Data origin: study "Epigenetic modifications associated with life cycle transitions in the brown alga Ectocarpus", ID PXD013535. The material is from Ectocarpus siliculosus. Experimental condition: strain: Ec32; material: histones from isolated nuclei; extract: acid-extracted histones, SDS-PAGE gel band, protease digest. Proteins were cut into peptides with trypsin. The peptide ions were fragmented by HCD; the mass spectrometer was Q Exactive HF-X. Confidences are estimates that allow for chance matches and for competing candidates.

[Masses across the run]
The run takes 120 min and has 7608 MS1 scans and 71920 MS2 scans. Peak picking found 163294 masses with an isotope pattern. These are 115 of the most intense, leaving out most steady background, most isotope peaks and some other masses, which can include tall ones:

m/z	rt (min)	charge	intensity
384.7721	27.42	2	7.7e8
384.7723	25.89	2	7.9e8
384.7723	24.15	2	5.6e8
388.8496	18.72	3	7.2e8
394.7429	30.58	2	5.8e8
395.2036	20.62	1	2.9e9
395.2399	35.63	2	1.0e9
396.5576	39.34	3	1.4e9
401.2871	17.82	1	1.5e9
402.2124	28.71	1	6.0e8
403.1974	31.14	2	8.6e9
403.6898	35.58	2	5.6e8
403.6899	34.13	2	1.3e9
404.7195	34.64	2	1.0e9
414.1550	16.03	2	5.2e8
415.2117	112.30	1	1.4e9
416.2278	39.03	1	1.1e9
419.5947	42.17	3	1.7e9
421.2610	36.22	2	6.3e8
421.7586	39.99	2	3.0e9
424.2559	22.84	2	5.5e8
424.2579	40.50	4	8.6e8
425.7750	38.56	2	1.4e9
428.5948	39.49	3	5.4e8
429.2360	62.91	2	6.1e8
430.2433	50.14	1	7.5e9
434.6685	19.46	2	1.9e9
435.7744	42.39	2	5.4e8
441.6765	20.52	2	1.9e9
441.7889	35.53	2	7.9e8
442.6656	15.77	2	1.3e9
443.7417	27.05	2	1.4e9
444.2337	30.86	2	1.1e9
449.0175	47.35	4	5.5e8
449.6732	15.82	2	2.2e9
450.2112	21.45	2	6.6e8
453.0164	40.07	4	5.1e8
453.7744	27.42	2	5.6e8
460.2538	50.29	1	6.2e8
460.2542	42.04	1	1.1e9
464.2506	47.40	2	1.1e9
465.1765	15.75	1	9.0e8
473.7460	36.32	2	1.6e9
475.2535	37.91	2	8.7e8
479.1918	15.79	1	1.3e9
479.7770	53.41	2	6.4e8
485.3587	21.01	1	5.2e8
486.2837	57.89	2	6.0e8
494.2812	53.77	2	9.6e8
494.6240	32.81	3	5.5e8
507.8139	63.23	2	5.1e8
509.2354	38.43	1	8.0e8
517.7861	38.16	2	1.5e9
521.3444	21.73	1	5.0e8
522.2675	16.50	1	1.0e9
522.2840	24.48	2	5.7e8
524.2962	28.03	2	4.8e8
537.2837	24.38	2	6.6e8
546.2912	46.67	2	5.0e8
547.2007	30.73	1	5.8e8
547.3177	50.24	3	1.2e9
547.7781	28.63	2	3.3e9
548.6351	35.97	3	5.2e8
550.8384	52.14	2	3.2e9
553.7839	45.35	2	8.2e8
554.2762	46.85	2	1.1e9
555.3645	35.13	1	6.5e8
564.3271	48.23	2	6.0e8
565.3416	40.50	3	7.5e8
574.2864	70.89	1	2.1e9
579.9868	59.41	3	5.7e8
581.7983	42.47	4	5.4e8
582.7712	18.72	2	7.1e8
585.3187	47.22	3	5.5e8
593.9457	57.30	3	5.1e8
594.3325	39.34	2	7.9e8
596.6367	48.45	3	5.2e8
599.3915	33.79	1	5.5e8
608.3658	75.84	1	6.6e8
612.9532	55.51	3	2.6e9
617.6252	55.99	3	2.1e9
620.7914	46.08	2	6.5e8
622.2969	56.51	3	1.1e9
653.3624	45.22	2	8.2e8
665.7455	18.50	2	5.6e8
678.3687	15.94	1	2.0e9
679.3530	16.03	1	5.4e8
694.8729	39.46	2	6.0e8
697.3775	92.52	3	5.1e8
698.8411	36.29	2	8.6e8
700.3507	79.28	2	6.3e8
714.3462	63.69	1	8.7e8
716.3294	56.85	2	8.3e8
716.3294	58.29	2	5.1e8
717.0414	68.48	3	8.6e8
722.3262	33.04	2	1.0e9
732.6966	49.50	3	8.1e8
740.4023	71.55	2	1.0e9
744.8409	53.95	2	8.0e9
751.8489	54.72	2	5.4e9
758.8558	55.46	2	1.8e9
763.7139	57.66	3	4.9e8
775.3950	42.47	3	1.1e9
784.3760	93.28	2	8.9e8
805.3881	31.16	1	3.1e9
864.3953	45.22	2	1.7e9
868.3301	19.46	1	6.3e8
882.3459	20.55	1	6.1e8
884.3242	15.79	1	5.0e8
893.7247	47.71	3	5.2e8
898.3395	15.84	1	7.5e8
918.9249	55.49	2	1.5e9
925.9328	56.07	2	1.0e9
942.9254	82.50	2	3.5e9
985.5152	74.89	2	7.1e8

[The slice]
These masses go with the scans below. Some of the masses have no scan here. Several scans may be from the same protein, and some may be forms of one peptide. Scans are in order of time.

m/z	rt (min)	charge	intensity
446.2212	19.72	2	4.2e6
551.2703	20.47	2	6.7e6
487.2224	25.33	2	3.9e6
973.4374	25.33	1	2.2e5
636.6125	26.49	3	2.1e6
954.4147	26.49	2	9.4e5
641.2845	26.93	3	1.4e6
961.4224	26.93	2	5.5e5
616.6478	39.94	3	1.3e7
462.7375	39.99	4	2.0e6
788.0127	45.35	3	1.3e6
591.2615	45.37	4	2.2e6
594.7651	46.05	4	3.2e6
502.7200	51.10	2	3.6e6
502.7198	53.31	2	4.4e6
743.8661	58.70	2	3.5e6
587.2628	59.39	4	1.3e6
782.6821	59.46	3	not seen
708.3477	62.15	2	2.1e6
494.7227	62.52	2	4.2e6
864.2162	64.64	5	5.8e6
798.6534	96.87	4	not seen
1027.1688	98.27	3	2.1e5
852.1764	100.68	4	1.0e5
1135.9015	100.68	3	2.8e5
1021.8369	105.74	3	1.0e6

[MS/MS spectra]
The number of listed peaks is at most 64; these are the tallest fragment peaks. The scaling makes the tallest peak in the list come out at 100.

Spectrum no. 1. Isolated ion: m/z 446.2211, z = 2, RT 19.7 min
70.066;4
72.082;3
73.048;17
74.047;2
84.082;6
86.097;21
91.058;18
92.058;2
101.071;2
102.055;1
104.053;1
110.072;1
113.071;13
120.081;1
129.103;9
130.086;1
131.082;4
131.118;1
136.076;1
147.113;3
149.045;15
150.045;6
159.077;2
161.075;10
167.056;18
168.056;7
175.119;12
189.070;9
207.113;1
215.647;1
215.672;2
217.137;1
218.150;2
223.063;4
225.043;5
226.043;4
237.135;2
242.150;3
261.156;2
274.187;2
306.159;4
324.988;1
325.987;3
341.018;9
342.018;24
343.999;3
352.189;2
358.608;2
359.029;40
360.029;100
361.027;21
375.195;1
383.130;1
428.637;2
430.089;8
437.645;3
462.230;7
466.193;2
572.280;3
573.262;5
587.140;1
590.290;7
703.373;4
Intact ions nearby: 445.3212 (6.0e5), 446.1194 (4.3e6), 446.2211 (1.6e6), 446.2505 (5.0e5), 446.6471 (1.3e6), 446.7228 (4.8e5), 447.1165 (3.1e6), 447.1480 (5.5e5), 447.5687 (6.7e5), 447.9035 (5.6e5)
Ion assignments: 147.11 = y_1; 261.16 = y_2; 375.20 = y_3; 462.23 = y_4; 590.29 = y_5; 703.37 = y_6; 352.19 = y_6²⁺; 189.07 = b_2; 129.10 = y_1-H2O; 130.09 = y_1-NH3; 572.28 = y_5-H2O; 573.26 = y_5-NH3; 161.08 = a_2; 84.08 = K-NH3 immonium; 86.10 = L/I immonium; 101.07 = Q immonium; 104.05 = M immonium
Candidate: GMIQSNNK [99%]
Protein: Inositol 2-dehydrogenase (Esi_0022_0162, D8LIK6)

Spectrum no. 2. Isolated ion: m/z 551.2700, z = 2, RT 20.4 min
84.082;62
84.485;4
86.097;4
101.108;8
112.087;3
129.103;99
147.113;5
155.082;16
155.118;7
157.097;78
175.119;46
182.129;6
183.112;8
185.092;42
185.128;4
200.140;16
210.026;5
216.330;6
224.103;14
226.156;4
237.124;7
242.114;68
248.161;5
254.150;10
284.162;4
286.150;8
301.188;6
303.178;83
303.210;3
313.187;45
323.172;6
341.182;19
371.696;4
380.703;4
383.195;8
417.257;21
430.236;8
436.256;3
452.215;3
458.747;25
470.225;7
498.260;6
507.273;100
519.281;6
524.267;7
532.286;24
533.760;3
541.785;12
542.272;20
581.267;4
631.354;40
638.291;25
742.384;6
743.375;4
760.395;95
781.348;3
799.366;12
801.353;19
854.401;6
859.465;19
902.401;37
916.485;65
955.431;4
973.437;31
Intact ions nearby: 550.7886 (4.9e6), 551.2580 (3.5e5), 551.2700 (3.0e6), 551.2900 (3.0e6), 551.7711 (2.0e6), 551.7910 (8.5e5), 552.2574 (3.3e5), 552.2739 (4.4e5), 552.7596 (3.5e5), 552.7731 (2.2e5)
Ion assignments: 175.12 = y_1; 303.18 = y_2; 581.27 = y_4; 638.29 = y_5; 801.35 = y_6; 902.40 = y_7; 973.44 = y_8; 200.14 = b_2; 301.19 = b_3; 799.37 = b_7; 286.15 = y_2-NH3; 955.43 = y_8-H2O; 182.13 = b_2-H2O; 183.11 = b_2-NH3; 284.16 = b_3-NH3; 781.35 = b_7-H2O; 101.11 = a_1; 84.08 = K-NH3 immonium; 112.09 = R-NH3 immonium
Candidate: KATYGYDQR [99%]
Protein: Inositol 2-dehydrogenase (Esi_0022_0162, D8LIK6)
Another precursor seems to contribute: SPGVEVDNKR, 2+, precursor 550.79. Ions: 185.09 = b_2; 242.11 = b_3; 341.18 = b_4; 417.26 = y_3; 470.23 = b_5; 532.29 = y_4; 631.35 = y_5; 760.40 = y_6; 859.47 = y_7; 916.49 = y_8

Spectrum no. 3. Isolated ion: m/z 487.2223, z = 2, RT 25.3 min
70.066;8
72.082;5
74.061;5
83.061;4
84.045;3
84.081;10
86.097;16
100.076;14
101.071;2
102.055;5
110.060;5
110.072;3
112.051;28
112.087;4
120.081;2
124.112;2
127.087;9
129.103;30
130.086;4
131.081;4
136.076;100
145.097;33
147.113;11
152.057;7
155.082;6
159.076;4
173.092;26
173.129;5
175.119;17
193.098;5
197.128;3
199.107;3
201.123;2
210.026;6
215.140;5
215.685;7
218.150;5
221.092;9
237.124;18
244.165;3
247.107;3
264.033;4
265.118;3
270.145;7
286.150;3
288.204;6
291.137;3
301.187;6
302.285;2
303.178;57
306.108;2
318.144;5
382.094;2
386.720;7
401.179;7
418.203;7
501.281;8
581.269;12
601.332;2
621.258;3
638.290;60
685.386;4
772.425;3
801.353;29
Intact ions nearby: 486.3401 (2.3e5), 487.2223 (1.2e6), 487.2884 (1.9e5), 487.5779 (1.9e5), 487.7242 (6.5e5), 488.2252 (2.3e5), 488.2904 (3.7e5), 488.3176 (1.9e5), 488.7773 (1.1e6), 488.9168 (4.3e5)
Compared with scan 2, the neutral mass is about 128.10 Da lighter. Shared peaks include scan 2's y_1, y_2, y_4, y_5 and y_6. Moved by the same mass: scan 2's b_3 to 173.09 (b_2 here).
Ion assignments: 175.12 = y_1; 303.18 = y_2; 418.20 = y_3; 581.27 = y_4; 291.14 = y_4²⁺; 638.29 = y_5; 801.35 = y_6; 401.18 = y_6²⁺; 173.09 = b_2; 286.15 = y_2-NH3; 621.26 = y_5-NH3; 155.08 = b_2-H2O; 318.14 = b_3-H2O; 145.10 = a_2; 193.10 = internal-YG-CO; 221.09 = internal-YG; 237.12 = internal-TY-CO; 247.11 = internal-TY-H2O; 265.12 = internal-TY; 74.06 = T immonium; 84.05 = Q-NH3 immonium; 101.07 = Q immonium; 112.09 = R-NH3 immonium; 136.08 = Y immonium
Candidate: ATYGYDQR [99%]
Protein: Inositol 2-dehydrogenase (Esi_0022_0162, D8LIK6)

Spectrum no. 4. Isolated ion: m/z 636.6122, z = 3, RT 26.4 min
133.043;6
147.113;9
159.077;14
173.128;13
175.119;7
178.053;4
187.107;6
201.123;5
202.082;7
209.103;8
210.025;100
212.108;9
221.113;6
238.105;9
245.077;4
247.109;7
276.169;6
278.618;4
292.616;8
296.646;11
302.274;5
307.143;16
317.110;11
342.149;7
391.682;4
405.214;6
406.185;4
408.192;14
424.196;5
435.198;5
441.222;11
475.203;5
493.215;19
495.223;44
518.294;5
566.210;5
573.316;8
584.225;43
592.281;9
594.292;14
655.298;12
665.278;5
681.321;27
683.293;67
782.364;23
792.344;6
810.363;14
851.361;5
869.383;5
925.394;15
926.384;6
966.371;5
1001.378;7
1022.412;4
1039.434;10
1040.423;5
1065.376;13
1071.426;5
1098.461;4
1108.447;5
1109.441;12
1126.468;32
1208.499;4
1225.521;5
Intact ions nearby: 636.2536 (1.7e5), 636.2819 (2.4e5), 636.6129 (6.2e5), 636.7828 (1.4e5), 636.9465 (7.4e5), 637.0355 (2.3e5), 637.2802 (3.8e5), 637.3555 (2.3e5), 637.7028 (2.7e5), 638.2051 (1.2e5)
Ion assignments: 147.11 = y_1; 307.14 = y_2; 408.19 = y_3; 495.22 = y_4; 594.29 = y_5; 681.32 = y_6; 810.36 = y_7; 925.39 = y_8; 1039.43 = y_9; 1126.47 = y_10; 209.10 = b_2; 424.20 = b_4; 584.23 = b_5; 292.62 = b_5²⁺; 683.29 = b_6; 342.15 = b_6²⁺; 782.36 = b_7; 391.68 = b_7²⁺; 869.38 = b_8; 435.20 = b_8²⁺; 1098.46 = b_10; 1022.41 = y_9-NH3; 1108.45 = y_10-H2O; 1109.44 = y_10-NH3; 1208.50 = y_11-NH3; 406.19 = b_4-H2O; 566.21 = b_5-H2O; 665.28 = b_6-H2O; 655.30 = a_6; 187.11 = internal-VS; 202.08 = internal-SN; 245.08 = internal-DE; 317.11 = internal-SND; 133.04 = C(cam) immonium
Candidate: HANTC(+57.02)VVSNDESVSTC(+57.02)K [99%]
Protein: Inositol 2-dehydrogenase (Esi_0022_0162, D8LIK6)

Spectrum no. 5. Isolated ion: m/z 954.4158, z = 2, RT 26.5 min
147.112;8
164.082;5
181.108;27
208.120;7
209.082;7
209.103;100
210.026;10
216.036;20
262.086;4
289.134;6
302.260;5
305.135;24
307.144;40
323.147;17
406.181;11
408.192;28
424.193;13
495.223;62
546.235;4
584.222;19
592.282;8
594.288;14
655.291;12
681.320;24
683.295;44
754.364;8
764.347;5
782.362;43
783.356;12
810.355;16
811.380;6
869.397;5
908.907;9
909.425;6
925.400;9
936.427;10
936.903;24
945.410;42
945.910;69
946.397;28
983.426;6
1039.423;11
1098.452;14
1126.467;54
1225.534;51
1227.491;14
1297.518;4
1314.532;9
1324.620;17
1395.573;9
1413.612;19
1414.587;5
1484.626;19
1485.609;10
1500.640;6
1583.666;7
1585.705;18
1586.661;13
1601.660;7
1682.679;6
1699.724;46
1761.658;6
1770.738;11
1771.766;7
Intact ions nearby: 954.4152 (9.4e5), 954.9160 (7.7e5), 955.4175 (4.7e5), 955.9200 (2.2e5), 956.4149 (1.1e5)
Same neutral mass as scan 4, at another charge and at about the same time. Recurring here: that scan's y_3, y_4, y_5, y_6, y_7, y_8, y_9 and y_10.
Ion assignments: 147.11 = y_1; 307.14 = y_2; 408.19 = y_3; 495.22 = y_4; 594.29 = y_5; 681.32 = y_6; 810.36 = y_7; 925.40 = y_8; 1039.42 = y_9; 1126.47 = y_10; 1225.53 = y_11; 1324.62 = y_12; 1484.63 = y_13; 1585.71 = y_14; 1699.72 = y_15; 1770.74 = y_16; 209.10 = b_2; 323.15 = b_3; 424.19 = b_4; 584.22 = b_5; 683.30 = b_6; 782.36 = b_7; 869.40 = b_8; 983.43 = b_9; 1098.45 = b_10; 1227.49 = b_11; 1314.53 = b_12; 1413.61 = b_13; 1500.64 = b_14; 1601.66 = b_15; 289.13 = y_2-H2O; 1682.68 = y_15-NH3; 305.14 = b_3-H2O; 406.18 = b_4-H2O; 764.35 = b_7-H2O; 1297.52 = b_12-NH3; 1395.57 = b_13-H2O; 1583.67 = b_15-H2O; 181.11 = a_2; 754.36 = a_7; 945.41 = precursor-H2O²⁺; 945.91 = precursor-NH3²⁺; 262.09 = internal-TC(+57.02)
Candidate: HANTC(+57.02)VVSNDESVSTC(+57.02)K [99%]
Protein: Inositol 2-dehydrogenase (Esi_0022_0162, D8LIK6)

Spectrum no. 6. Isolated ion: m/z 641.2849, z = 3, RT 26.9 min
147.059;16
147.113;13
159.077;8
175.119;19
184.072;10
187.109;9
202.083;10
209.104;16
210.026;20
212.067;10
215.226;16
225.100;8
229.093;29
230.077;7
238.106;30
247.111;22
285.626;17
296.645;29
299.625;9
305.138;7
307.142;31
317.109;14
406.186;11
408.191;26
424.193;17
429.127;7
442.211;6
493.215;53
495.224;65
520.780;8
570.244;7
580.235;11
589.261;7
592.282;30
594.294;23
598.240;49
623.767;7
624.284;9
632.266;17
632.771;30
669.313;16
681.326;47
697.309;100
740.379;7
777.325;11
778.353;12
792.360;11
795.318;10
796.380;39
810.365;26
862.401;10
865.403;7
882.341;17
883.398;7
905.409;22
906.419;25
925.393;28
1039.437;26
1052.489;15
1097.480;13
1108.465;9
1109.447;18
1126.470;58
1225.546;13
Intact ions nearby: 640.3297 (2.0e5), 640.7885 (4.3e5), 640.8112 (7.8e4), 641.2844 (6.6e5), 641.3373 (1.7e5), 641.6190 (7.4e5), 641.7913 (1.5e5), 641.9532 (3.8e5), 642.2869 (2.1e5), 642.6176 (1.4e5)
Compared with scan 5, this peptide measures about 14.02 Da heavier. The peaks in common include that scan's y_4, y_5, y_6, y_7, y_8, y_9, y_10 and y_11. Moved by the same mass: that scan's b_5 to 598.24, b_6 to 697.31, b_7 to 796.38, b_8 to 883.40.
Ion assignments: 147.11 = y_1; 307.14 = y_2; 408.19 = y_3; 495.22 = y_4; 594.29 = y_5; 681.33 = y_6; 810.37 = y_7; 925.39 = y_8; 1039.44 = y_9; 1126.47 = y_10; 1225.55 = y_11; 209.10 = b_2; 424.19 = b_4; 598.24 = b_5; 299.63 = b_5²⁺; 697.31 = b_6; 796.38 = b_7; 883.40 = b_8; 442.21 = b_8²⁺; 792.36 = y_7-H2O; 1108.47 = y_10-H2O; 1109.45 = y_10-NH3; 305.14 = b_3-H2O; 406.19 = b_4-H2O; 580.24 = b_5-H2O; 865.40 = b_8-H2O; 570.24 = a_5; 669.31 = a_6; 184.07 = internal-SN-H2O; 187.11 = internal-VS; 202.08 = internal-SN; 230.08 = internal-ND; 317.11 = internal-SND
Candidate: HANTC(+71.04)VVSNDESVSTC(+57.02)K [90%]
Protein: Inositol 2-dehydrogenase (Esi_0022_0162, D8LIK6)

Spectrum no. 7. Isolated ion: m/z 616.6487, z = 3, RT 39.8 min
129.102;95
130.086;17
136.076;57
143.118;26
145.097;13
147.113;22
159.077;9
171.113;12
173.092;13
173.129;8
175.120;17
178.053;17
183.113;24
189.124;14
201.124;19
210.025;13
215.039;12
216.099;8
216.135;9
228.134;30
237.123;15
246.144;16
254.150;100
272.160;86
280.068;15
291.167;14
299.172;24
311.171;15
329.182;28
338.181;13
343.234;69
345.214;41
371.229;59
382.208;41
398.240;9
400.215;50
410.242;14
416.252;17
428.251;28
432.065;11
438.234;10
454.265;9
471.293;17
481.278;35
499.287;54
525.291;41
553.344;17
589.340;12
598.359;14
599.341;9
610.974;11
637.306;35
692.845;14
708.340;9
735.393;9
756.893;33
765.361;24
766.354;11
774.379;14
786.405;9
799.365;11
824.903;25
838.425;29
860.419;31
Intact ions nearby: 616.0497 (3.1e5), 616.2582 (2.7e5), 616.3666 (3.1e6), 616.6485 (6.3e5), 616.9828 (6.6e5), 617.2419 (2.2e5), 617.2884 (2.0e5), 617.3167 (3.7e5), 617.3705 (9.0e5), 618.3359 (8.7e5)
Ion assignments: 147.11 = y_1; 291.17 = y_3; 438.23 = y_4; 525.29 = y_9²⁺; 692.85 = y_12²⁺; 774.38 = y_13²⁺; 824.90 = y_14²⁺; 860.42 = y_15²⁺; 799.37 = b_7; 129.10 = y_1-H2O; 130.09 = y_1-NH3; 216.14 = y_2-H2O; 183.11 = b_2-NH3; 610.97 = precursor-NH3³⁺; 136.08 = Y immonium
Candidate: KATYGYDQRVEVFGSK [99%]
Protein: Inositol 2-dehydrogenase (Esi_0022_0162, D8LIK6)

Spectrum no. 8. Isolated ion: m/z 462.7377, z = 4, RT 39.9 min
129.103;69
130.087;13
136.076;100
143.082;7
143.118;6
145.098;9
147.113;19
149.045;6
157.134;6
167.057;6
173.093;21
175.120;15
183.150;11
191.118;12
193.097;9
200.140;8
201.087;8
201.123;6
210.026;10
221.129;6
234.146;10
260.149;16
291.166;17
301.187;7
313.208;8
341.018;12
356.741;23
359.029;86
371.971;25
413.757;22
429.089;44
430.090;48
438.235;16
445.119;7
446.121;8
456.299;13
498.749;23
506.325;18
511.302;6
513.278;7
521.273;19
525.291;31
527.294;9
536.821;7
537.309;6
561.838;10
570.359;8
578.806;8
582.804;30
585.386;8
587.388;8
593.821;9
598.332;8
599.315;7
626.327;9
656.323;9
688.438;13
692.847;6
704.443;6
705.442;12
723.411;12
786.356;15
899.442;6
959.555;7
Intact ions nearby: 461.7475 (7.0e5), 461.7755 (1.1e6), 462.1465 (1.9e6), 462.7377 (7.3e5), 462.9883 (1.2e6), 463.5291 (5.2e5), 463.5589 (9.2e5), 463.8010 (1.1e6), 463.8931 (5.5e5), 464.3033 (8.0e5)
Same neutral mass as scan 7, at another charge and at about the same time. Recurring here: that scan's y_1, y_3, y_4, y_9²⁺ and y_12²⁺.
Ion assignments: 147.11 = y_1; 234.15 = y_2; 291.17 = y_3; 438.24 = y_4; 537.31 = y_5; 525.29 = y_9²⁺; 582.80 = y_10²⁺; 692.85 = y_12²⁺; 200.14 = b_2; 301.19 = b_3; 521.27 = b_5; 656.32 = b_11²⁺; 129.10 = y_1-H2O; 130.09 = y_1-NH3; 260.15 = y_5-H2O²⁺; 513.28 = internal-QRVE; 136.08 = Y immonium
Candidate: KATYGYDQRVEVFGSK [99%]
Protein: Inositol 2-dehydrogenase (Esi_0022_0162, D8LIK6)
Another precursor seems to contribute: SGTFPLC(+57.02)DGAHVK, 3+, precursor 463.56. Ions: 511.30 = y_5; 626.33 = y_6; 786.36 = y_7; 899.44 = y_8

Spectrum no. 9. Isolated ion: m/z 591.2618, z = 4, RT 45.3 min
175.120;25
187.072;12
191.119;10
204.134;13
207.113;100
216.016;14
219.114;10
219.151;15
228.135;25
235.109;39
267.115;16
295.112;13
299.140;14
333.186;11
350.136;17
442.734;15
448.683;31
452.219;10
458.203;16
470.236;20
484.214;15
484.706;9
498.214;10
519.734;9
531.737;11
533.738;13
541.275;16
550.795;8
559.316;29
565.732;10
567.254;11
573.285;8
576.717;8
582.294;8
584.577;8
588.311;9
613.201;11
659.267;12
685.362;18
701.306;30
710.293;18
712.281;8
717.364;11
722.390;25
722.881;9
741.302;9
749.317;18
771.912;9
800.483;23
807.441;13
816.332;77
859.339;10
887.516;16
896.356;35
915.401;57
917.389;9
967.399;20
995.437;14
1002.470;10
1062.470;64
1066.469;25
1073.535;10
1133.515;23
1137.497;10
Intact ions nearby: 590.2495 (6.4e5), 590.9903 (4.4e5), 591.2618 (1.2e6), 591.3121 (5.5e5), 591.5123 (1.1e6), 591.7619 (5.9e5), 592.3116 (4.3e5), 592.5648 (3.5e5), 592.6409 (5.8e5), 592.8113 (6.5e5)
Ion assignments: 204.13 = y_2; 470.24 = y_4; 541.28 = y_5; 701.31 = y_6; 816.33 = y_7; 915.40 = y_8; 458.20 = y_8²⁺; 1062.47 = y_9; 531.74 = y_9²⁺; 1133.52 = y_10; 567.25 = y_10²⁺; 235.11 = b_2; 350.14 = b_3; 565.73 = b_9²⁺; 1066.47 = b_9-CH4SO; 207.11 = a_2; 187.07 = internal-AD; 191.12 = internal-AF-CO; 219.11 = internal-AF
Candidate: YADAYRNEM(+15.99)VAFVDC(+57.02)AHEGK [99%]
Protein: Inositol 2-dehydrogenase (Esi_0022_0162, D8LIK6)

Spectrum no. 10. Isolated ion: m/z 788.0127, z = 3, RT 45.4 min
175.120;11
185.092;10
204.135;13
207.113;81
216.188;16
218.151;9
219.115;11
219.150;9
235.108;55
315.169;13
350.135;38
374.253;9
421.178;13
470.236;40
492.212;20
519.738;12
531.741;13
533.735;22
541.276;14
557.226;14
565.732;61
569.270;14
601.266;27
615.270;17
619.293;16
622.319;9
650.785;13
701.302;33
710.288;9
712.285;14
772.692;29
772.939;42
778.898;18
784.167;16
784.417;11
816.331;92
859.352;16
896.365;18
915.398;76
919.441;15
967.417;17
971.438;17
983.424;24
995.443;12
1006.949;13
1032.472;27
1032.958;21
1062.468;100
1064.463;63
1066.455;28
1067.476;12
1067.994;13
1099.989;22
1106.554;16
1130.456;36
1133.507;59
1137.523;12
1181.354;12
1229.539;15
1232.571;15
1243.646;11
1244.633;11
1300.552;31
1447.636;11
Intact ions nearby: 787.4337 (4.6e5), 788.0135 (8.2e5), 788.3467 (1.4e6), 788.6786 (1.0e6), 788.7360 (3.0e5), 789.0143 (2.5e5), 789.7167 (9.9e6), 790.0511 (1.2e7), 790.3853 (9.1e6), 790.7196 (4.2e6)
The same neutral mass as scan 9, in a different charge state and at about the same time. Recurring here: scan 9's y_4, y_5, y_6, y_7, y_8, y_9, y_9²⁺ and y_10.
Ion assignments: 204.14 = y_2; 470.24 = y_4; 541.28 = y_5; 701.30 = y_6; 816.33 = y_7; 915.40 = y_8; 1062.47 = y_9; 531.74 = y_9²⁺; 1133.51 = y_10; 1232.57 = y_11; 971.44 = y_16²⁺; 1006.95 = y_17²⁺; 1064.46 = y_18²⁺; 1099.99 = y_19²⁺; 235.11 = b_2; 350.14 = b_3; 421.18 = b_4; 983.42 = b_8; 492.21 = b_8²⁺; 1130.46 = b_9; 565.73 = b_9²⁺; 1229.54 = b_10; 615.27 = b_10²⁺; 1300.55 = b_11; 650.79 = b_11²⁺; 1447.64 = b_12; 315.17 = y_3-H2O; 1032.47 = y_18-CH4SO²⁺; 1066.46 = b_9-CH4SO; 557.23 = b_9-NH3²⁺; 207.11 = a_2
Candidate: YADAYRNEM(+15.99)VAFVDC(+57.02)AHEGK [99%]
Protein: Inositol 2-dehydrogenase (Esi_0022_0162, D8LIK6)

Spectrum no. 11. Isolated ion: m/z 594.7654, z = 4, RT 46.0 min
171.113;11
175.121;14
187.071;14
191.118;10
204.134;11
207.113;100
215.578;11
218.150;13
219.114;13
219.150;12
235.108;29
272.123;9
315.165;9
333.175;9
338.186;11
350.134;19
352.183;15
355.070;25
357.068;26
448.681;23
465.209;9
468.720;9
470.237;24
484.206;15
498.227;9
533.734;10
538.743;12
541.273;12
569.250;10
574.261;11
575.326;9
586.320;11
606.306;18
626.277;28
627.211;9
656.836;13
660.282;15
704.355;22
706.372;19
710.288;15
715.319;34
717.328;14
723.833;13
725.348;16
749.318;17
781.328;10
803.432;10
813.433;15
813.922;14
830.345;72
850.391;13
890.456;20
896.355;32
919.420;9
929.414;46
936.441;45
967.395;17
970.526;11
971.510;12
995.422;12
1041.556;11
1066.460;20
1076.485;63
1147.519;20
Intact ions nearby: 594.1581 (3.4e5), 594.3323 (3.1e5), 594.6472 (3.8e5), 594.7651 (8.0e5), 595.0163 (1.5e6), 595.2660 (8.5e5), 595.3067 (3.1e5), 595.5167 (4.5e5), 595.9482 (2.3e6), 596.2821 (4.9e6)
Against scan 9, this peptide measures about 14.01 Da heavier. Shared peaks include that scan's b_2, b_3, y_2, y_4 and y_5. Moved by the same mass, divided by the ion's charge: scan 9's y_6 to 715.32, y_7 to 830.35, y_8 to 929.41, y_8²⁺ to 465.21, y_9 to 1076.49.
Ion assignments: 204.13 = y_2; 333.18 = y_3; 470.24 = y_4; 541.27 = y_5; 715.32 = y_6; 830.35 = y_7; 929.41 = y_8; 465.21 = y_8²⁺; 1076.49 = y_9; 538.74 = y_9²⁺; 1147.52 = y_10; 574.26 = y_10²⁺; 235.11 = b_2; 350.13 = b_3; 315.17 = y_3-H2O; 1066.46 = b_9-CH4SO; 207.11 = a_2
Candidate: YADAYRNEM(+15.99)VAFVDC(+71.04)AHEGK [75%]
Protein: Inositol 2-dehydrogenase (Esi_0022_0162, D8LIK6), if the peptide is right

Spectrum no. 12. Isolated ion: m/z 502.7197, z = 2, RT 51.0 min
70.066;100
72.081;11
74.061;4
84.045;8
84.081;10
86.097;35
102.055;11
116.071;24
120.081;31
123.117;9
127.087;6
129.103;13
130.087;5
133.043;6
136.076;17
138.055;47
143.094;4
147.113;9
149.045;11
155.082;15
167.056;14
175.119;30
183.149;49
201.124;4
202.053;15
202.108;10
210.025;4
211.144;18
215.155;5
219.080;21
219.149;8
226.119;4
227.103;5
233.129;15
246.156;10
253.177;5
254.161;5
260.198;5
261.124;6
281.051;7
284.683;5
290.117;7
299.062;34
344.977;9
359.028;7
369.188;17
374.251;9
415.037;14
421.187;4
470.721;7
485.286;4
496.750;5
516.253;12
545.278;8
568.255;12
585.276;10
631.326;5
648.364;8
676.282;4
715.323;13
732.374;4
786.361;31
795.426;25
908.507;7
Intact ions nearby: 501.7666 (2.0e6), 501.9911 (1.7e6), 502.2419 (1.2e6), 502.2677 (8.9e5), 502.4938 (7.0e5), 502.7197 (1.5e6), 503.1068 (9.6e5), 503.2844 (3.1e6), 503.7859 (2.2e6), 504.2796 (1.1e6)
Ion assignments: 175.12 = y_1; 421.19 = y_3; 568.26 = y_4; 715.32 = y_5; 786.36 = y_6; 219.08 = b_2; 290.12 = b_3; 155.08 = b_2-CH4SO; 226.12 = b_3-CH4SO; 470.72 = precursor-CH4SO²⁺; 120.08 = F immonium
Candidate: AM(+15.99)AFFMDR [99%]
Protein: Inositol 2-dehydrogenase (Esi_0022_0162, D8LIK6)

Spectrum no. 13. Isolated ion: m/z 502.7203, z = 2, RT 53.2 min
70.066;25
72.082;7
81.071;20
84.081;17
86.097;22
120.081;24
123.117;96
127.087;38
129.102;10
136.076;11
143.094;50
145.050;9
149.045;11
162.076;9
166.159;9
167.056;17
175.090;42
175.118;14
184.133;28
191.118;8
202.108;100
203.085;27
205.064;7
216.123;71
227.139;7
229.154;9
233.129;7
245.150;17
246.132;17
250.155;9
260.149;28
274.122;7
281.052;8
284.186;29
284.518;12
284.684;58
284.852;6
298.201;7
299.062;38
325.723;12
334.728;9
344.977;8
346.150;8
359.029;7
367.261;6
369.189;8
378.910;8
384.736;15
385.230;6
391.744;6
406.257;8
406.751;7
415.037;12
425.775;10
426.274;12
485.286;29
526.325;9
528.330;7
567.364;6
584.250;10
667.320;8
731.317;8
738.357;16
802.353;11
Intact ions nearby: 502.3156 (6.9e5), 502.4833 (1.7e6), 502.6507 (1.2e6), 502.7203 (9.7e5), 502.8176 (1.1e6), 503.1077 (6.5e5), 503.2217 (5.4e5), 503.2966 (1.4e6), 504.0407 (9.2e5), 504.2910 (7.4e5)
Ion assignments: 175.12 = y_1; 584.25 = y_4; 731.32 = y_5; 802.35 = y_6; 203.09 = b_2; 274.12 = b_3; 667.32 = y_5-CH4SO; 738.36 = y_6-CH4SO; 175.09 = a_2; 120.08 = F immonium
Candidate: AMAFFM(+15.99)DR [90%]
Protein: Inositol 2-dehydrogenase (Esi_0022_0162, D8LIK6)

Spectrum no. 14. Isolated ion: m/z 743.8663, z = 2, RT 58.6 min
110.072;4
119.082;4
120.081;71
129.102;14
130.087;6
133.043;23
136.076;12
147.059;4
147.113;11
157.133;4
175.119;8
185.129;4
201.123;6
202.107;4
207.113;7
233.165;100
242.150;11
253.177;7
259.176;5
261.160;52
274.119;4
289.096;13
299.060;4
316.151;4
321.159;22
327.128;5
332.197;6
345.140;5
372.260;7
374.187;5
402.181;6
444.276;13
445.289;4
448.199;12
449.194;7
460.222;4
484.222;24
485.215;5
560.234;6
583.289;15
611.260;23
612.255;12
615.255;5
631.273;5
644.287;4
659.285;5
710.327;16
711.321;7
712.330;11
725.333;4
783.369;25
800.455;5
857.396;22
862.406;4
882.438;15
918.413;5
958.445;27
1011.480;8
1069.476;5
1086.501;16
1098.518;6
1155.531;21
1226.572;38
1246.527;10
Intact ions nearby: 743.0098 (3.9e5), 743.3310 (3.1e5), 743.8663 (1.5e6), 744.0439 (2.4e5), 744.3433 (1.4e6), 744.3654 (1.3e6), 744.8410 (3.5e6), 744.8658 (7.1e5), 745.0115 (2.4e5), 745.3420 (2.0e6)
Ion assignments: 147.11 = y_1; 321.16 = y_2; 484.22 = y_3; 583.29 = y_4; 712.33 = y_5; 783.37 = y_6; 882.44 = y_7; 1011.48 = y_8; 1098.52 = y_9; 1155.53 = y_10; 1226.57 = y_11; 261.16 = b_2; 332.20 = b_3; 129.10 = y_1-H2O; 130.09 = y_1-NH3; 233.17 = a_2; 157.13 = internal-LA-CO; 185.13 = internal-LA; 242.15 = internal-LAG; 316.15 = internal-SEV; 345.14 = internal-AGSE; 120.08 = F immonium; 136.08 = Y immonium
Candidate: FLAGSEVAEVYC(+71.04)K [90%]
Protein: Inositol 2-dehydrogenase (Esi_0022_0162, D8LIK6)

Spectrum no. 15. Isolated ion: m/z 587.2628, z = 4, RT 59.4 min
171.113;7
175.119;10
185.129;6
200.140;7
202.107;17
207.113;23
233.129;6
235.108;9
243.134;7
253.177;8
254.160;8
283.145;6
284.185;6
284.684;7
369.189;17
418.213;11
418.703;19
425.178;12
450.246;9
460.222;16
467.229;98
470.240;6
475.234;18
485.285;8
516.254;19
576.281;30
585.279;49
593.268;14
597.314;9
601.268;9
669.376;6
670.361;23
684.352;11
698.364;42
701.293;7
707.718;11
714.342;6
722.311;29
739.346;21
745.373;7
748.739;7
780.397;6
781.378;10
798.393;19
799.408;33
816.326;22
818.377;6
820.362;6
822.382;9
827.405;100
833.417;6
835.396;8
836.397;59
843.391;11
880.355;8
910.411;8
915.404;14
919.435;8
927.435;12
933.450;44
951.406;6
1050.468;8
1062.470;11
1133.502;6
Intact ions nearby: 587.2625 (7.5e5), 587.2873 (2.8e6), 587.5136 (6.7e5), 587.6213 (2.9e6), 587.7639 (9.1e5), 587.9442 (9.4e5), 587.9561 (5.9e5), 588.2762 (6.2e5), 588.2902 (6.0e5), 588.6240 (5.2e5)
Against scan 10, this peptide measures about 15.99 Da lighter. Shared peaks include that scan's b_2, y_4, y_6, y_7, y_8, y_9 and y_10.
Ion assignments: 470.24 = y_4; 701.29 = y_6; 816.33 = y_7; 915.40 = y_8; 1062.47 = y_9; 1133.50 = y_10; 235.11 = b_2; 207.11 = a_2
Candidate: YADAYRNEMVAFVDC(+57.02)AHEGK [90%]
Protein: Inositol 2-dehydrogenase (Esi_0022_0162, D8LIK6)
Another precursor seems to contribute: HGETPAELENSFFQR, 3+, precursor 587.95. Ions: 175.12 = y_1; 425.18 = b_4; 450.25 = y_3; 593.27 = b_6; 597.31 = y_4; 722.31 = b_7; 798.39 = y_6; 835.40 = b_8; 927.44 = y_7

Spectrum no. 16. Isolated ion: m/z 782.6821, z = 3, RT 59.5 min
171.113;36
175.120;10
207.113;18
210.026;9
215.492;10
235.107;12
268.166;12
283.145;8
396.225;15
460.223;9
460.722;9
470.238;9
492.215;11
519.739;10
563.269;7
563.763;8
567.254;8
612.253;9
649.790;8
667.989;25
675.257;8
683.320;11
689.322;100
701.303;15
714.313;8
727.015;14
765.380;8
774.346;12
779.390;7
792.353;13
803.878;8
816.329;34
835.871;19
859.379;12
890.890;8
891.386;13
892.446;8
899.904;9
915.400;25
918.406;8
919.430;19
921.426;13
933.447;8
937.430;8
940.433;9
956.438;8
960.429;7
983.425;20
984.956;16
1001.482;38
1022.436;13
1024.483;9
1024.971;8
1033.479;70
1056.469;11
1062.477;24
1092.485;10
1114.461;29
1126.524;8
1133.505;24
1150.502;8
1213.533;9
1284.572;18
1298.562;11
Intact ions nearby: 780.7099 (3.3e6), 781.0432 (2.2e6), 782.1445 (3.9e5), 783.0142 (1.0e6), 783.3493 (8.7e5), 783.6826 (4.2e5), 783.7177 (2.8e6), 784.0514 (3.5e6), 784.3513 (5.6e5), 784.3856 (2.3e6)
Same neutral mass as scan 15, at another charge and at about the same time. Recurring here: that scan's b_2, y_4, y_6, y_7, y_8, y_9 and y_10.
Ion assignments: 470.24 = y_4; 701.30 = y_6; 816.33 = y_7; 915.40 = y_8; 1062.48 = y_9; 1133.51 = y_10; 567.25 = y_10²⁺; 1056.47 = y_18²⁺; 235.11 = b_2; 983.43 = b_8; 492.22 = b_8²⁺; 1114.46 = b_9; 1213.53 = b_10; 1284.57 = b_11; 207.11 = a_2
Candidate: YADAYRNEMVAFVDC(+57.02)AHEGK [90%]
Protein: Inositol 2-dehydrogenase (Esi_0022_0162, D8LIK6)

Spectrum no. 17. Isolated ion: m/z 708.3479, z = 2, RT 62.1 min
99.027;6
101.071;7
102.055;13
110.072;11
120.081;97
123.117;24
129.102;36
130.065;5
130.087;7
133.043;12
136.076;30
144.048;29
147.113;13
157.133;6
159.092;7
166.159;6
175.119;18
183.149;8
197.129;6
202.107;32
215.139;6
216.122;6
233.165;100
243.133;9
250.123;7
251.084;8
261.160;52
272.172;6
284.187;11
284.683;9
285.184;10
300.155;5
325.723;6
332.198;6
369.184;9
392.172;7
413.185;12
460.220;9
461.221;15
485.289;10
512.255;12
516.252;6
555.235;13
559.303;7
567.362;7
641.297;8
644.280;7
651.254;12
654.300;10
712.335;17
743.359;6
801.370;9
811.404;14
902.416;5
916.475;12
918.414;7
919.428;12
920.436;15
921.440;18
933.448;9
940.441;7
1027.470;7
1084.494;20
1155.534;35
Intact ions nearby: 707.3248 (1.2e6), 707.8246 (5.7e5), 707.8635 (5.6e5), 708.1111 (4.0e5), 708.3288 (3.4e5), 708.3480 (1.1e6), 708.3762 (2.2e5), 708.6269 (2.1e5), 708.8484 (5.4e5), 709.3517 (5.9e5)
Compared with scan 14, this peptide measures about 71.04 Da lighter. Recurring here: that scan's b_2, b_3 and y_1. Moved by the same mass: that scan's y_2 to 250.12, y_3 to 413.19, y_4 to 512.26, y_5 to 641.30, y_6 to 712.34.
Ion assignments: 147.11 = y_1; 250.12 = y_2; 413.19 = y_3; 512.26 = y_4; 641.30 = y_5; 712.34 = y_6; 811.40 = y_7; 940.44 = y_8; 1027.47 = y_9; 1084.49 = y_10; 1155.53 = y_11; 261.16 = b_2; 332.20 = b_3; 129.10 = y_1-H2O; 130.09 = y_1-NH3; 233.17 = a_2; 300.16 = internal-EVA; 102.06 = E immonium; 120.08 = F immonium; 136.08 = Y immonium
Candidate: FLAGSEVAEVYCK [99%]
Protein: Inositol 2-dehydrogenase (Esi_0022_0162, D8LIK6)

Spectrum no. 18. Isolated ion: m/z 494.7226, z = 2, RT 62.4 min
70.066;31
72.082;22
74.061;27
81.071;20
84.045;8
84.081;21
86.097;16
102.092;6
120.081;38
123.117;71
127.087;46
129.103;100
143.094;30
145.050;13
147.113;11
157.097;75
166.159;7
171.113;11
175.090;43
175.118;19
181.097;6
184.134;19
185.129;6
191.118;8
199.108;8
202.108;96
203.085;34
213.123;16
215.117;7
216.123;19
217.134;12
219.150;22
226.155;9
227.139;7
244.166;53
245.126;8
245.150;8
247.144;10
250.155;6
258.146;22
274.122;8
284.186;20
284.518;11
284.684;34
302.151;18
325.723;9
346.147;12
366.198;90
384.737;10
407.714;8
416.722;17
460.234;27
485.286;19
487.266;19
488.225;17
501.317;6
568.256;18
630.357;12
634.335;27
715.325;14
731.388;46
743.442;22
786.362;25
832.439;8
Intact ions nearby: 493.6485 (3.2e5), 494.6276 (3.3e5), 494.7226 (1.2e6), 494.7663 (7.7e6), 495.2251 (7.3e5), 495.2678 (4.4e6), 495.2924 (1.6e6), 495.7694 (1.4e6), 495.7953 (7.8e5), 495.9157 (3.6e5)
Relative to scan 12, the neutral mass is about 15.99 Da lighter. Shared peaks include that scan's y_1, y_5 and y_6. Shifted by that mass: that scan's b_2 to 203.09, b_3 to 274.12.
Ion assignments: 175.12 = y_1; 715.33 = y_5; 786.36 = y_6; 203.09 = b_2; 274.12 = b_3; 568.26 = b_5; 175.09 = a_2; 120.08 = F immonium
Candidate: AMAFFMDR [90%]
Protein: Inositol 2-dehydrogenase (Esi_0022_0162, D8LIK6)

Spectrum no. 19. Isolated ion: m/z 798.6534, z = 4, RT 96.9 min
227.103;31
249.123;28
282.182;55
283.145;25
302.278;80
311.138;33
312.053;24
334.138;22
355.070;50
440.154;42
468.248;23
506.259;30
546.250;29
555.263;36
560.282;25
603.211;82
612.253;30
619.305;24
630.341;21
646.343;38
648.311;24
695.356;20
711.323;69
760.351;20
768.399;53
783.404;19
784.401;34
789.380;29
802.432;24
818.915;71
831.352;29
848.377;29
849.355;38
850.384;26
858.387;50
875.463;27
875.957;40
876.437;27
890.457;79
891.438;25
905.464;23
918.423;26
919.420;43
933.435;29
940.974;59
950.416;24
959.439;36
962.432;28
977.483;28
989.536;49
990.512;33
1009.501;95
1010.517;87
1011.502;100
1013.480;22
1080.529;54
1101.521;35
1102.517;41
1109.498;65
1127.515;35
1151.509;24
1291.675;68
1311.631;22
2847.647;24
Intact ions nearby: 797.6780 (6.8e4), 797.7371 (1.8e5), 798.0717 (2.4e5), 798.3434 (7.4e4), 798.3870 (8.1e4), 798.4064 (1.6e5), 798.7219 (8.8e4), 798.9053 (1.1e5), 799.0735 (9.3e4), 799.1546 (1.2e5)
Ion assignments: 619.31 = y_5; 890.46 = y_8; 989.54 = y_9; 630.34 = y_12²⁺; 768.40 = y_14²⁺; 818.92 = y_15²⁺; 875.46 = y_16²⁺; 940.97 = y_17²⁺; 282.18 = b_3; 468.25 = b_5; 711.32 = b_8; 1127.52 = b_12; 1311.63 = b_14; 1109.50 = b_12-H2O
Candidate: PAIGEAGDIDTSLAMLTFENGVVATVDNSRK [90%]
Protein: Inositol 2-dehydrogenase (Esi_0022_0162, D8LIK6)

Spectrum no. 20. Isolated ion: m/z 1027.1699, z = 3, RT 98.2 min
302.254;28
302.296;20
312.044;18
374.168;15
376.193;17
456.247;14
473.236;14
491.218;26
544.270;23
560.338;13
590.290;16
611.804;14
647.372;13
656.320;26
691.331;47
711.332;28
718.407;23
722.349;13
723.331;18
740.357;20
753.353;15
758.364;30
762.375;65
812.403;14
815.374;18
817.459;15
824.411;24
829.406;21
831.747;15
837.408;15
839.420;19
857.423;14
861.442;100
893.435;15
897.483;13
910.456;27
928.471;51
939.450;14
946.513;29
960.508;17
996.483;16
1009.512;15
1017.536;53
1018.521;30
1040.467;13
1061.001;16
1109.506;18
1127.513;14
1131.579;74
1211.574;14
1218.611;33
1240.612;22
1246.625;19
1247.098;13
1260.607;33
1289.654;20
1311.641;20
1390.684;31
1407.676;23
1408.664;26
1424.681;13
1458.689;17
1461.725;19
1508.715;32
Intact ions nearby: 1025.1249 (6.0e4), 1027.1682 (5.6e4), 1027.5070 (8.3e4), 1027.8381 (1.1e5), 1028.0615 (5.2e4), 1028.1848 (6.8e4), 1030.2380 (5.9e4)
Relative to scan 19, this peptide measures about 112.10 Da lighter. The peaks in common include that scan's b_8, b_12 and b_14.
Ion assignments: 376.19 = y_3; 491.22 = y_4; 590.29 = y_5; 691.33 = y_6; 762.38 = y_7; 861.44 = y_8; 960.51 = y_9; 1017.54 = y_10; 1131.58 = y_11; 1260.61 = y_12; 1407.68 = y_13; 1508.72 = y_14; 711.33 = b_8; 824.41 = b_9; 939.45 = b_10; 1127.51 = b_12; 1240.61 = b_13; 1311.64 = b_14; 1458.69 = b_15; 1390.68 = y_13-NH3; 1109.51 = b_12-H2O
Candidate: PAIGEAGDIDTSLAM(+15.99)LTFENGVVATVDNSR [99%]
Protein: Inositol 2-dehydrogenase (Esi_0022_0162, D8LIK6)

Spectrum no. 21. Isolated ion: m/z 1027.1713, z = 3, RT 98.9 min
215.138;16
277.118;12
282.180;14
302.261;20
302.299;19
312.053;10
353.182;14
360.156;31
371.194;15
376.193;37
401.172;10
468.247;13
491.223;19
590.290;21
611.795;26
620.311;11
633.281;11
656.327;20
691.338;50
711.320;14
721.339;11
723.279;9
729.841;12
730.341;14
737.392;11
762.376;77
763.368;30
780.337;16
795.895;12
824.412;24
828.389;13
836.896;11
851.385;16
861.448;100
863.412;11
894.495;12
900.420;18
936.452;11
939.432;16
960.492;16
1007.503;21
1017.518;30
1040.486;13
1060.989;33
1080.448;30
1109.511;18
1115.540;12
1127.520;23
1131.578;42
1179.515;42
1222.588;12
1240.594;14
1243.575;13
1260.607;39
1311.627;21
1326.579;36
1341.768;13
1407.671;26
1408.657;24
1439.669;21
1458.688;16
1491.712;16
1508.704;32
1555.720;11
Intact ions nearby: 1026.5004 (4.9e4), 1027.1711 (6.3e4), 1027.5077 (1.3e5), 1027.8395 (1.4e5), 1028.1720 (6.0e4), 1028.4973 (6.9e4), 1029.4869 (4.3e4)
Same precursor as scan 20. The peaks in common include that scan's y_7, y_8, y_9, y_10, y_11, y_12, y_13 and y_14.
Ion assignments: 376.19 = y_3; 491.22 = y_4; 590.29 = y_5; 691.34 = y_6; 762.38 = y_7; 861.45 = y_8; 960.49 = y_9; 1017.52 = y_10; 1131.58 = y_11; 1260.61 = y_12; 1407.67 = y_13; 1508.70 = y_14; 1491.71 = y_29²⁺; 282.18 = b_3; 468.25 = b_5; 711.32 = b_8; 824.41 = b_9; 939.43 = b_10; 1040.49 = b_11; 1127.52 = b_12; 1240.59 = b_13; 1311.63 = b_14; 1458.69 = b_15; 1243.58 = y_12-NH3; 1109.51 = b_12-H2O; 1222.59 = b_13-H2O; 215.14 = internal-LT; 277.12 = internal-FE
Candidate: PAIGEAGDIDTSLAM(+15.99)LTFENGVVATVDNSR [99%]
Protein: Inositol 2-dehydrogenase (Esi_0022_0162, D8LIK6)

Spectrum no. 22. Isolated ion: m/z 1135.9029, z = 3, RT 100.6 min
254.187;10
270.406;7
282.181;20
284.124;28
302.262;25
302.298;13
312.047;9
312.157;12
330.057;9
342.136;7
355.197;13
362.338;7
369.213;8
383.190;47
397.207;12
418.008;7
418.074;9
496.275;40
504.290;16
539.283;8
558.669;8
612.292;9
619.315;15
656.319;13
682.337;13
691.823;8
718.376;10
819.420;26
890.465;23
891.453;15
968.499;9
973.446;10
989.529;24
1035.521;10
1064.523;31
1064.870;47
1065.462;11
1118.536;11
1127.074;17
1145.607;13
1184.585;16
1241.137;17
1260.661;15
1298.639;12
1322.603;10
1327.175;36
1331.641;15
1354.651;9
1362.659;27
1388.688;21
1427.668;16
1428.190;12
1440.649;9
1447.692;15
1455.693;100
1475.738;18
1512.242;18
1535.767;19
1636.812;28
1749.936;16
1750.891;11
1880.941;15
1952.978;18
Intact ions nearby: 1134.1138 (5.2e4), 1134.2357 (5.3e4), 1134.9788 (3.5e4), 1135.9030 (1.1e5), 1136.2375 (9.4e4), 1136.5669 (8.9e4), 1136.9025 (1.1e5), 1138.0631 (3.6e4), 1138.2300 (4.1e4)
Compared with scan 19, this peptide measures about 214.10 Da heavier. Shared peaks include that scan's y_5, y_8 and y_9. Moved by the same mass: that scan's b_3 to 496.28 (b_5 here), b_5 to 682.34 (b_7 here).
Ion assignments: 504.29 = y_4; 619.32 = y_5; 718.38 = y_6; 819.42 = y_7; 890.47 = y_8; 989.53 = y_9; 1145.61 = y_11; 1388.69 = y_13; 1535.77 = y_14; 1636.81 = y_15; 1749.94 = y_16; 1880.94 = y_17; 1127.07 = y_21²⁺; 1184.59 = y_22²⁺; 1241.14 = y_23²⁺; 1298.64 = y_24²⁺; 1327.18 = y_25²⁺; 1362.66 = y_26²⁺; 1455.69 = y_28²⁺; 1512.24 = y_29²⁺; 1064.52 = y_31³⁺; 312.16 = b_3; 383.19 = b_4; 496.28 = b_5; 682.34 = b_7; 355.20 = a_4; 282.18 = internal-PAI; 284.12 = internal-DPA; 397.21 = internal-DPAI
Candidate: VDPAIGEAGDIDTSLAMLTFENGVVATVDNSRK [99%]
Protein: Inositol 2-dehydrogenase (Esi_0022_0162, D8LIK6)

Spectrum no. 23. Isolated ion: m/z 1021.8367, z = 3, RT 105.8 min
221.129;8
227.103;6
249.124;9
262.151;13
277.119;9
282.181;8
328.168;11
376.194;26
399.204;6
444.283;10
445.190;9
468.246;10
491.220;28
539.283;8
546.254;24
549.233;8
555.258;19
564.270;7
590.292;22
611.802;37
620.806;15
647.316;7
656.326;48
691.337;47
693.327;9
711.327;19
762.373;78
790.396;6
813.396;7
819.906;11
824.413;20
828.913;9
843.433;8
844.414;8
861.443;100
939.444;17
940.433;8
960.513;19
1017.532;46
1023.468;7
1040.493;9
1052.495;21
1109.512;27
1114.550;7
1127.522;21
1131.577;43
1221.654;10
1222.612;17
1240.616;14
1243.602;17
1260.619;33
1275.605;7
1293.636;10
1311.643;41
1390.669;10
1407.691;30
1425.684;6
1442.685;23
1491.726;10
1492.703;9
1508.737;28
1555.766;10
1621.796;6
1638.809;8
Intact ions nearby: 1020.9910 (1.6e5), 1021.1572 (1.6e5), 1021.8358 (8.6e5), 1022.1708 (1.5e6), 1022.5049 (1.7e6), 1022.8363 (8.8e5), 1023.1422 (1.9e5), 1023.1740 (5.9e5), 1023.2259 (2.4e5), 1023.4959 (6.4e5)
Against scan 20, this peptide measures about 16.00 Da lighter. Recurring here: that scan's y_7, y_8, y_9, y_10, y_11, y_12, y_13 and y_14. Shifted by that mass: scan 20's b_15 to 1442.69.
Ion assignments: 262.15 = y_2; 376.19 = y_3; 491.22 = y_4; 590.29 = y_5; 691.34 = y_6; 762.37 = y_7; 861.44 = y_8; 960.51 = y_9; 1017.53 = y_10; 1131.58 = y_11; 1260.62 = y_12; 1407.69 = y_13; 1508.74 = y_14; 282.18 = b_3; 468.25 = b_5; 539.28 = b_6; 711.33 = b_8; 824.41 = b_9; 939.44 = b_10; 1040.49 = b_11; 1127.52 = b_12; 1240.62 = b_13; 1311.64 = b_14; 1442.69 = b_15; 1555.77 = b_16; 843.43 = y_8-H2O; 844.41 = y_8-NH3; 1114.55 = y_11-NH3; 1243.60 = y_12-NH3; 1390.67 = y_13-NH3; 693.33 = b_8-H2O; 1109.51 = b_12-H2O; 1293.64 = b_14-H2O; 1638.81 = b_17-H2O; 221.13 = internal-TF-CO; 249.12 = internal-TF; 277.12 = internal-FE; 445.19 = internal-DIDT
Candidate: PAIGEAGDIDTSLAMLTFENGVVATVDNSR [99%]
Protein: Inositol 2-dehydrogenase (Esi_0022_0162, D8LIK6)

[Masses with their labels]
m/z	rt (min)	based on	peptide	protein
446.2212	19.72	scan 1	GMIQSNNK	Inositol 2-dehydrogenase (D8LIK6)
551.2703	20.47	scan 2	KATYGYDQR	Inositol 2-dehydrogenase (D8LIK6)
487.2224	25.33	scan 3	ATYGYDQR	Inositol 2-dehydrogenase (D8LIK6)
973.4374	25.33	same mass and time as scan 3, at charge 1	ATYGYDQR	Inositol 2-dehydrogenase (D8LIK6)
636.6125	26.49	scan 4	HANTC(+57.02)VVSNDESVSTC(+57.02)K	Inositol 2-dehydrogenase (D8LIK6)
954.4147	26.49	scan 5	HANTC(+57.02)VVSNDESVSTC(+57.02)K	Inositol 2-dehydrogenase (D8LIK6)
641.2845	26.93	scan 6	HANTC(+71.04)VVSNDESVSTC(+57.02)K	Inositol 2-dehydrogenase (D8LIK6)
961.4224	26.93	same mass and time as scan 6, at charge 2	HANTC(+71.04)VVSNDESVSTC(+57.02)K	Inositol 2-dehydrogenase (D8LIK6)
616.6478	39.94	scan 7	KATYGYDQRVEVFGSK	Inositol 2-dehydrogenase (D8LIK6)
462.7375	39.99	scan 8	KATYGYDQRVEVFGSK	Inositol 2-dehydrogenase (D8LIK6)
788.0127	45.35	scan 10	YADAYRNEM(+15.99)VAFVDC(+57.02)AHEGK	Inositol 2-dehydrogenase (D8LIK6)
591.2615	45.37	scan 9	YADAYRNEM(+15.99)VAFVDC(+57.02)AHEGK	Inositol 2-dehydrogenase (D8LIK6)
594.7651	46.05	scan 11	YADAYRNEM(+15.99)VAFVDC(+71.04)AHEGK (uncertain)	Inositol 2-dehydrogenase (D8LIK6), if the peptide is right
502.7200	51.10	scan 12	AM(+15.99)AFFMDR	Inositol 2-dehydrogenase (D8LIK6)
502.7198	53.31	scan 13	AMAFFM(+15.99)DR	Inositol 2-dehydrogenase (D8LIK6)
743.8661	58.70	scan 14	FLAGSEVAEVYC(+71.04)K	Inositol 2-dehydrogenase (D8LIK6)
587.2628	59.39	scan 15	YADAYRNEMVAFVDC(+57.02)AHEGK	Inositol 2-dehydrogenase (D8LIK6)
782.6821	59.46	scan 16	YADAYRNEMVAFVDC(+57.02)AHEGK	Inositol 2-dehydrogenase (D8LIK6)
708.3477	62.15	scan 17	FLAGSEVAEVYCK	Inositol 2-dehydrogenase (D8LIK6)
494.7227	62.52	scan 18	AMAFFMDR	Inositol 2-dehydrogenase (D8LIK6)
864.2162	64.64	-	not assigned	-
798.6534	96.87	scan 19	PAIGEAGDIDTSLAMLTFENGVVATVDNSRK	Inositol 2-dehydrogenase (D8LIK6)
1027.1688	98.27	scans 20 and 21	PAIGEAGDIDTSLAM(+15.99)LTFENGVVATVDNSR	Inositol 2-dehydrogenase (D8LIK6)
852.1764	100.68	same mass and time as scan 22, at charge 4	VDPAIGEAGDIDTSLAMLTFENGVVATVDNSRK	Inositol 2-dehydrogenase (D8LIK6)
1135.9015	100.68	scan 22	VDPAIGEAGDIDTSLAMLTFENGVVATVDNSRK	Inositol 2-dehydrogenase (D8LIK6)
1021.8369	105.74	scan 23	PAIGEAGDIDTSLAMLTFENGVVATVDNSR	Inositol 2-dehydrogenase (D8LIK6)

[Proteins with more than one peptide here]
- Scans 1, 2, 3, 4, 5, 6, 7, 8, 9, 10, 12, 13, 14, 15, 16, 17, 18, 19, 20, 21, 22 and 23: 11 peptides of Inositol 2-dehydrogenase (Esi_0022_0162, D8LIK6). These scans cover residues 185-197 and 202-302 of its 337 residues. Scan 11 may belong here too.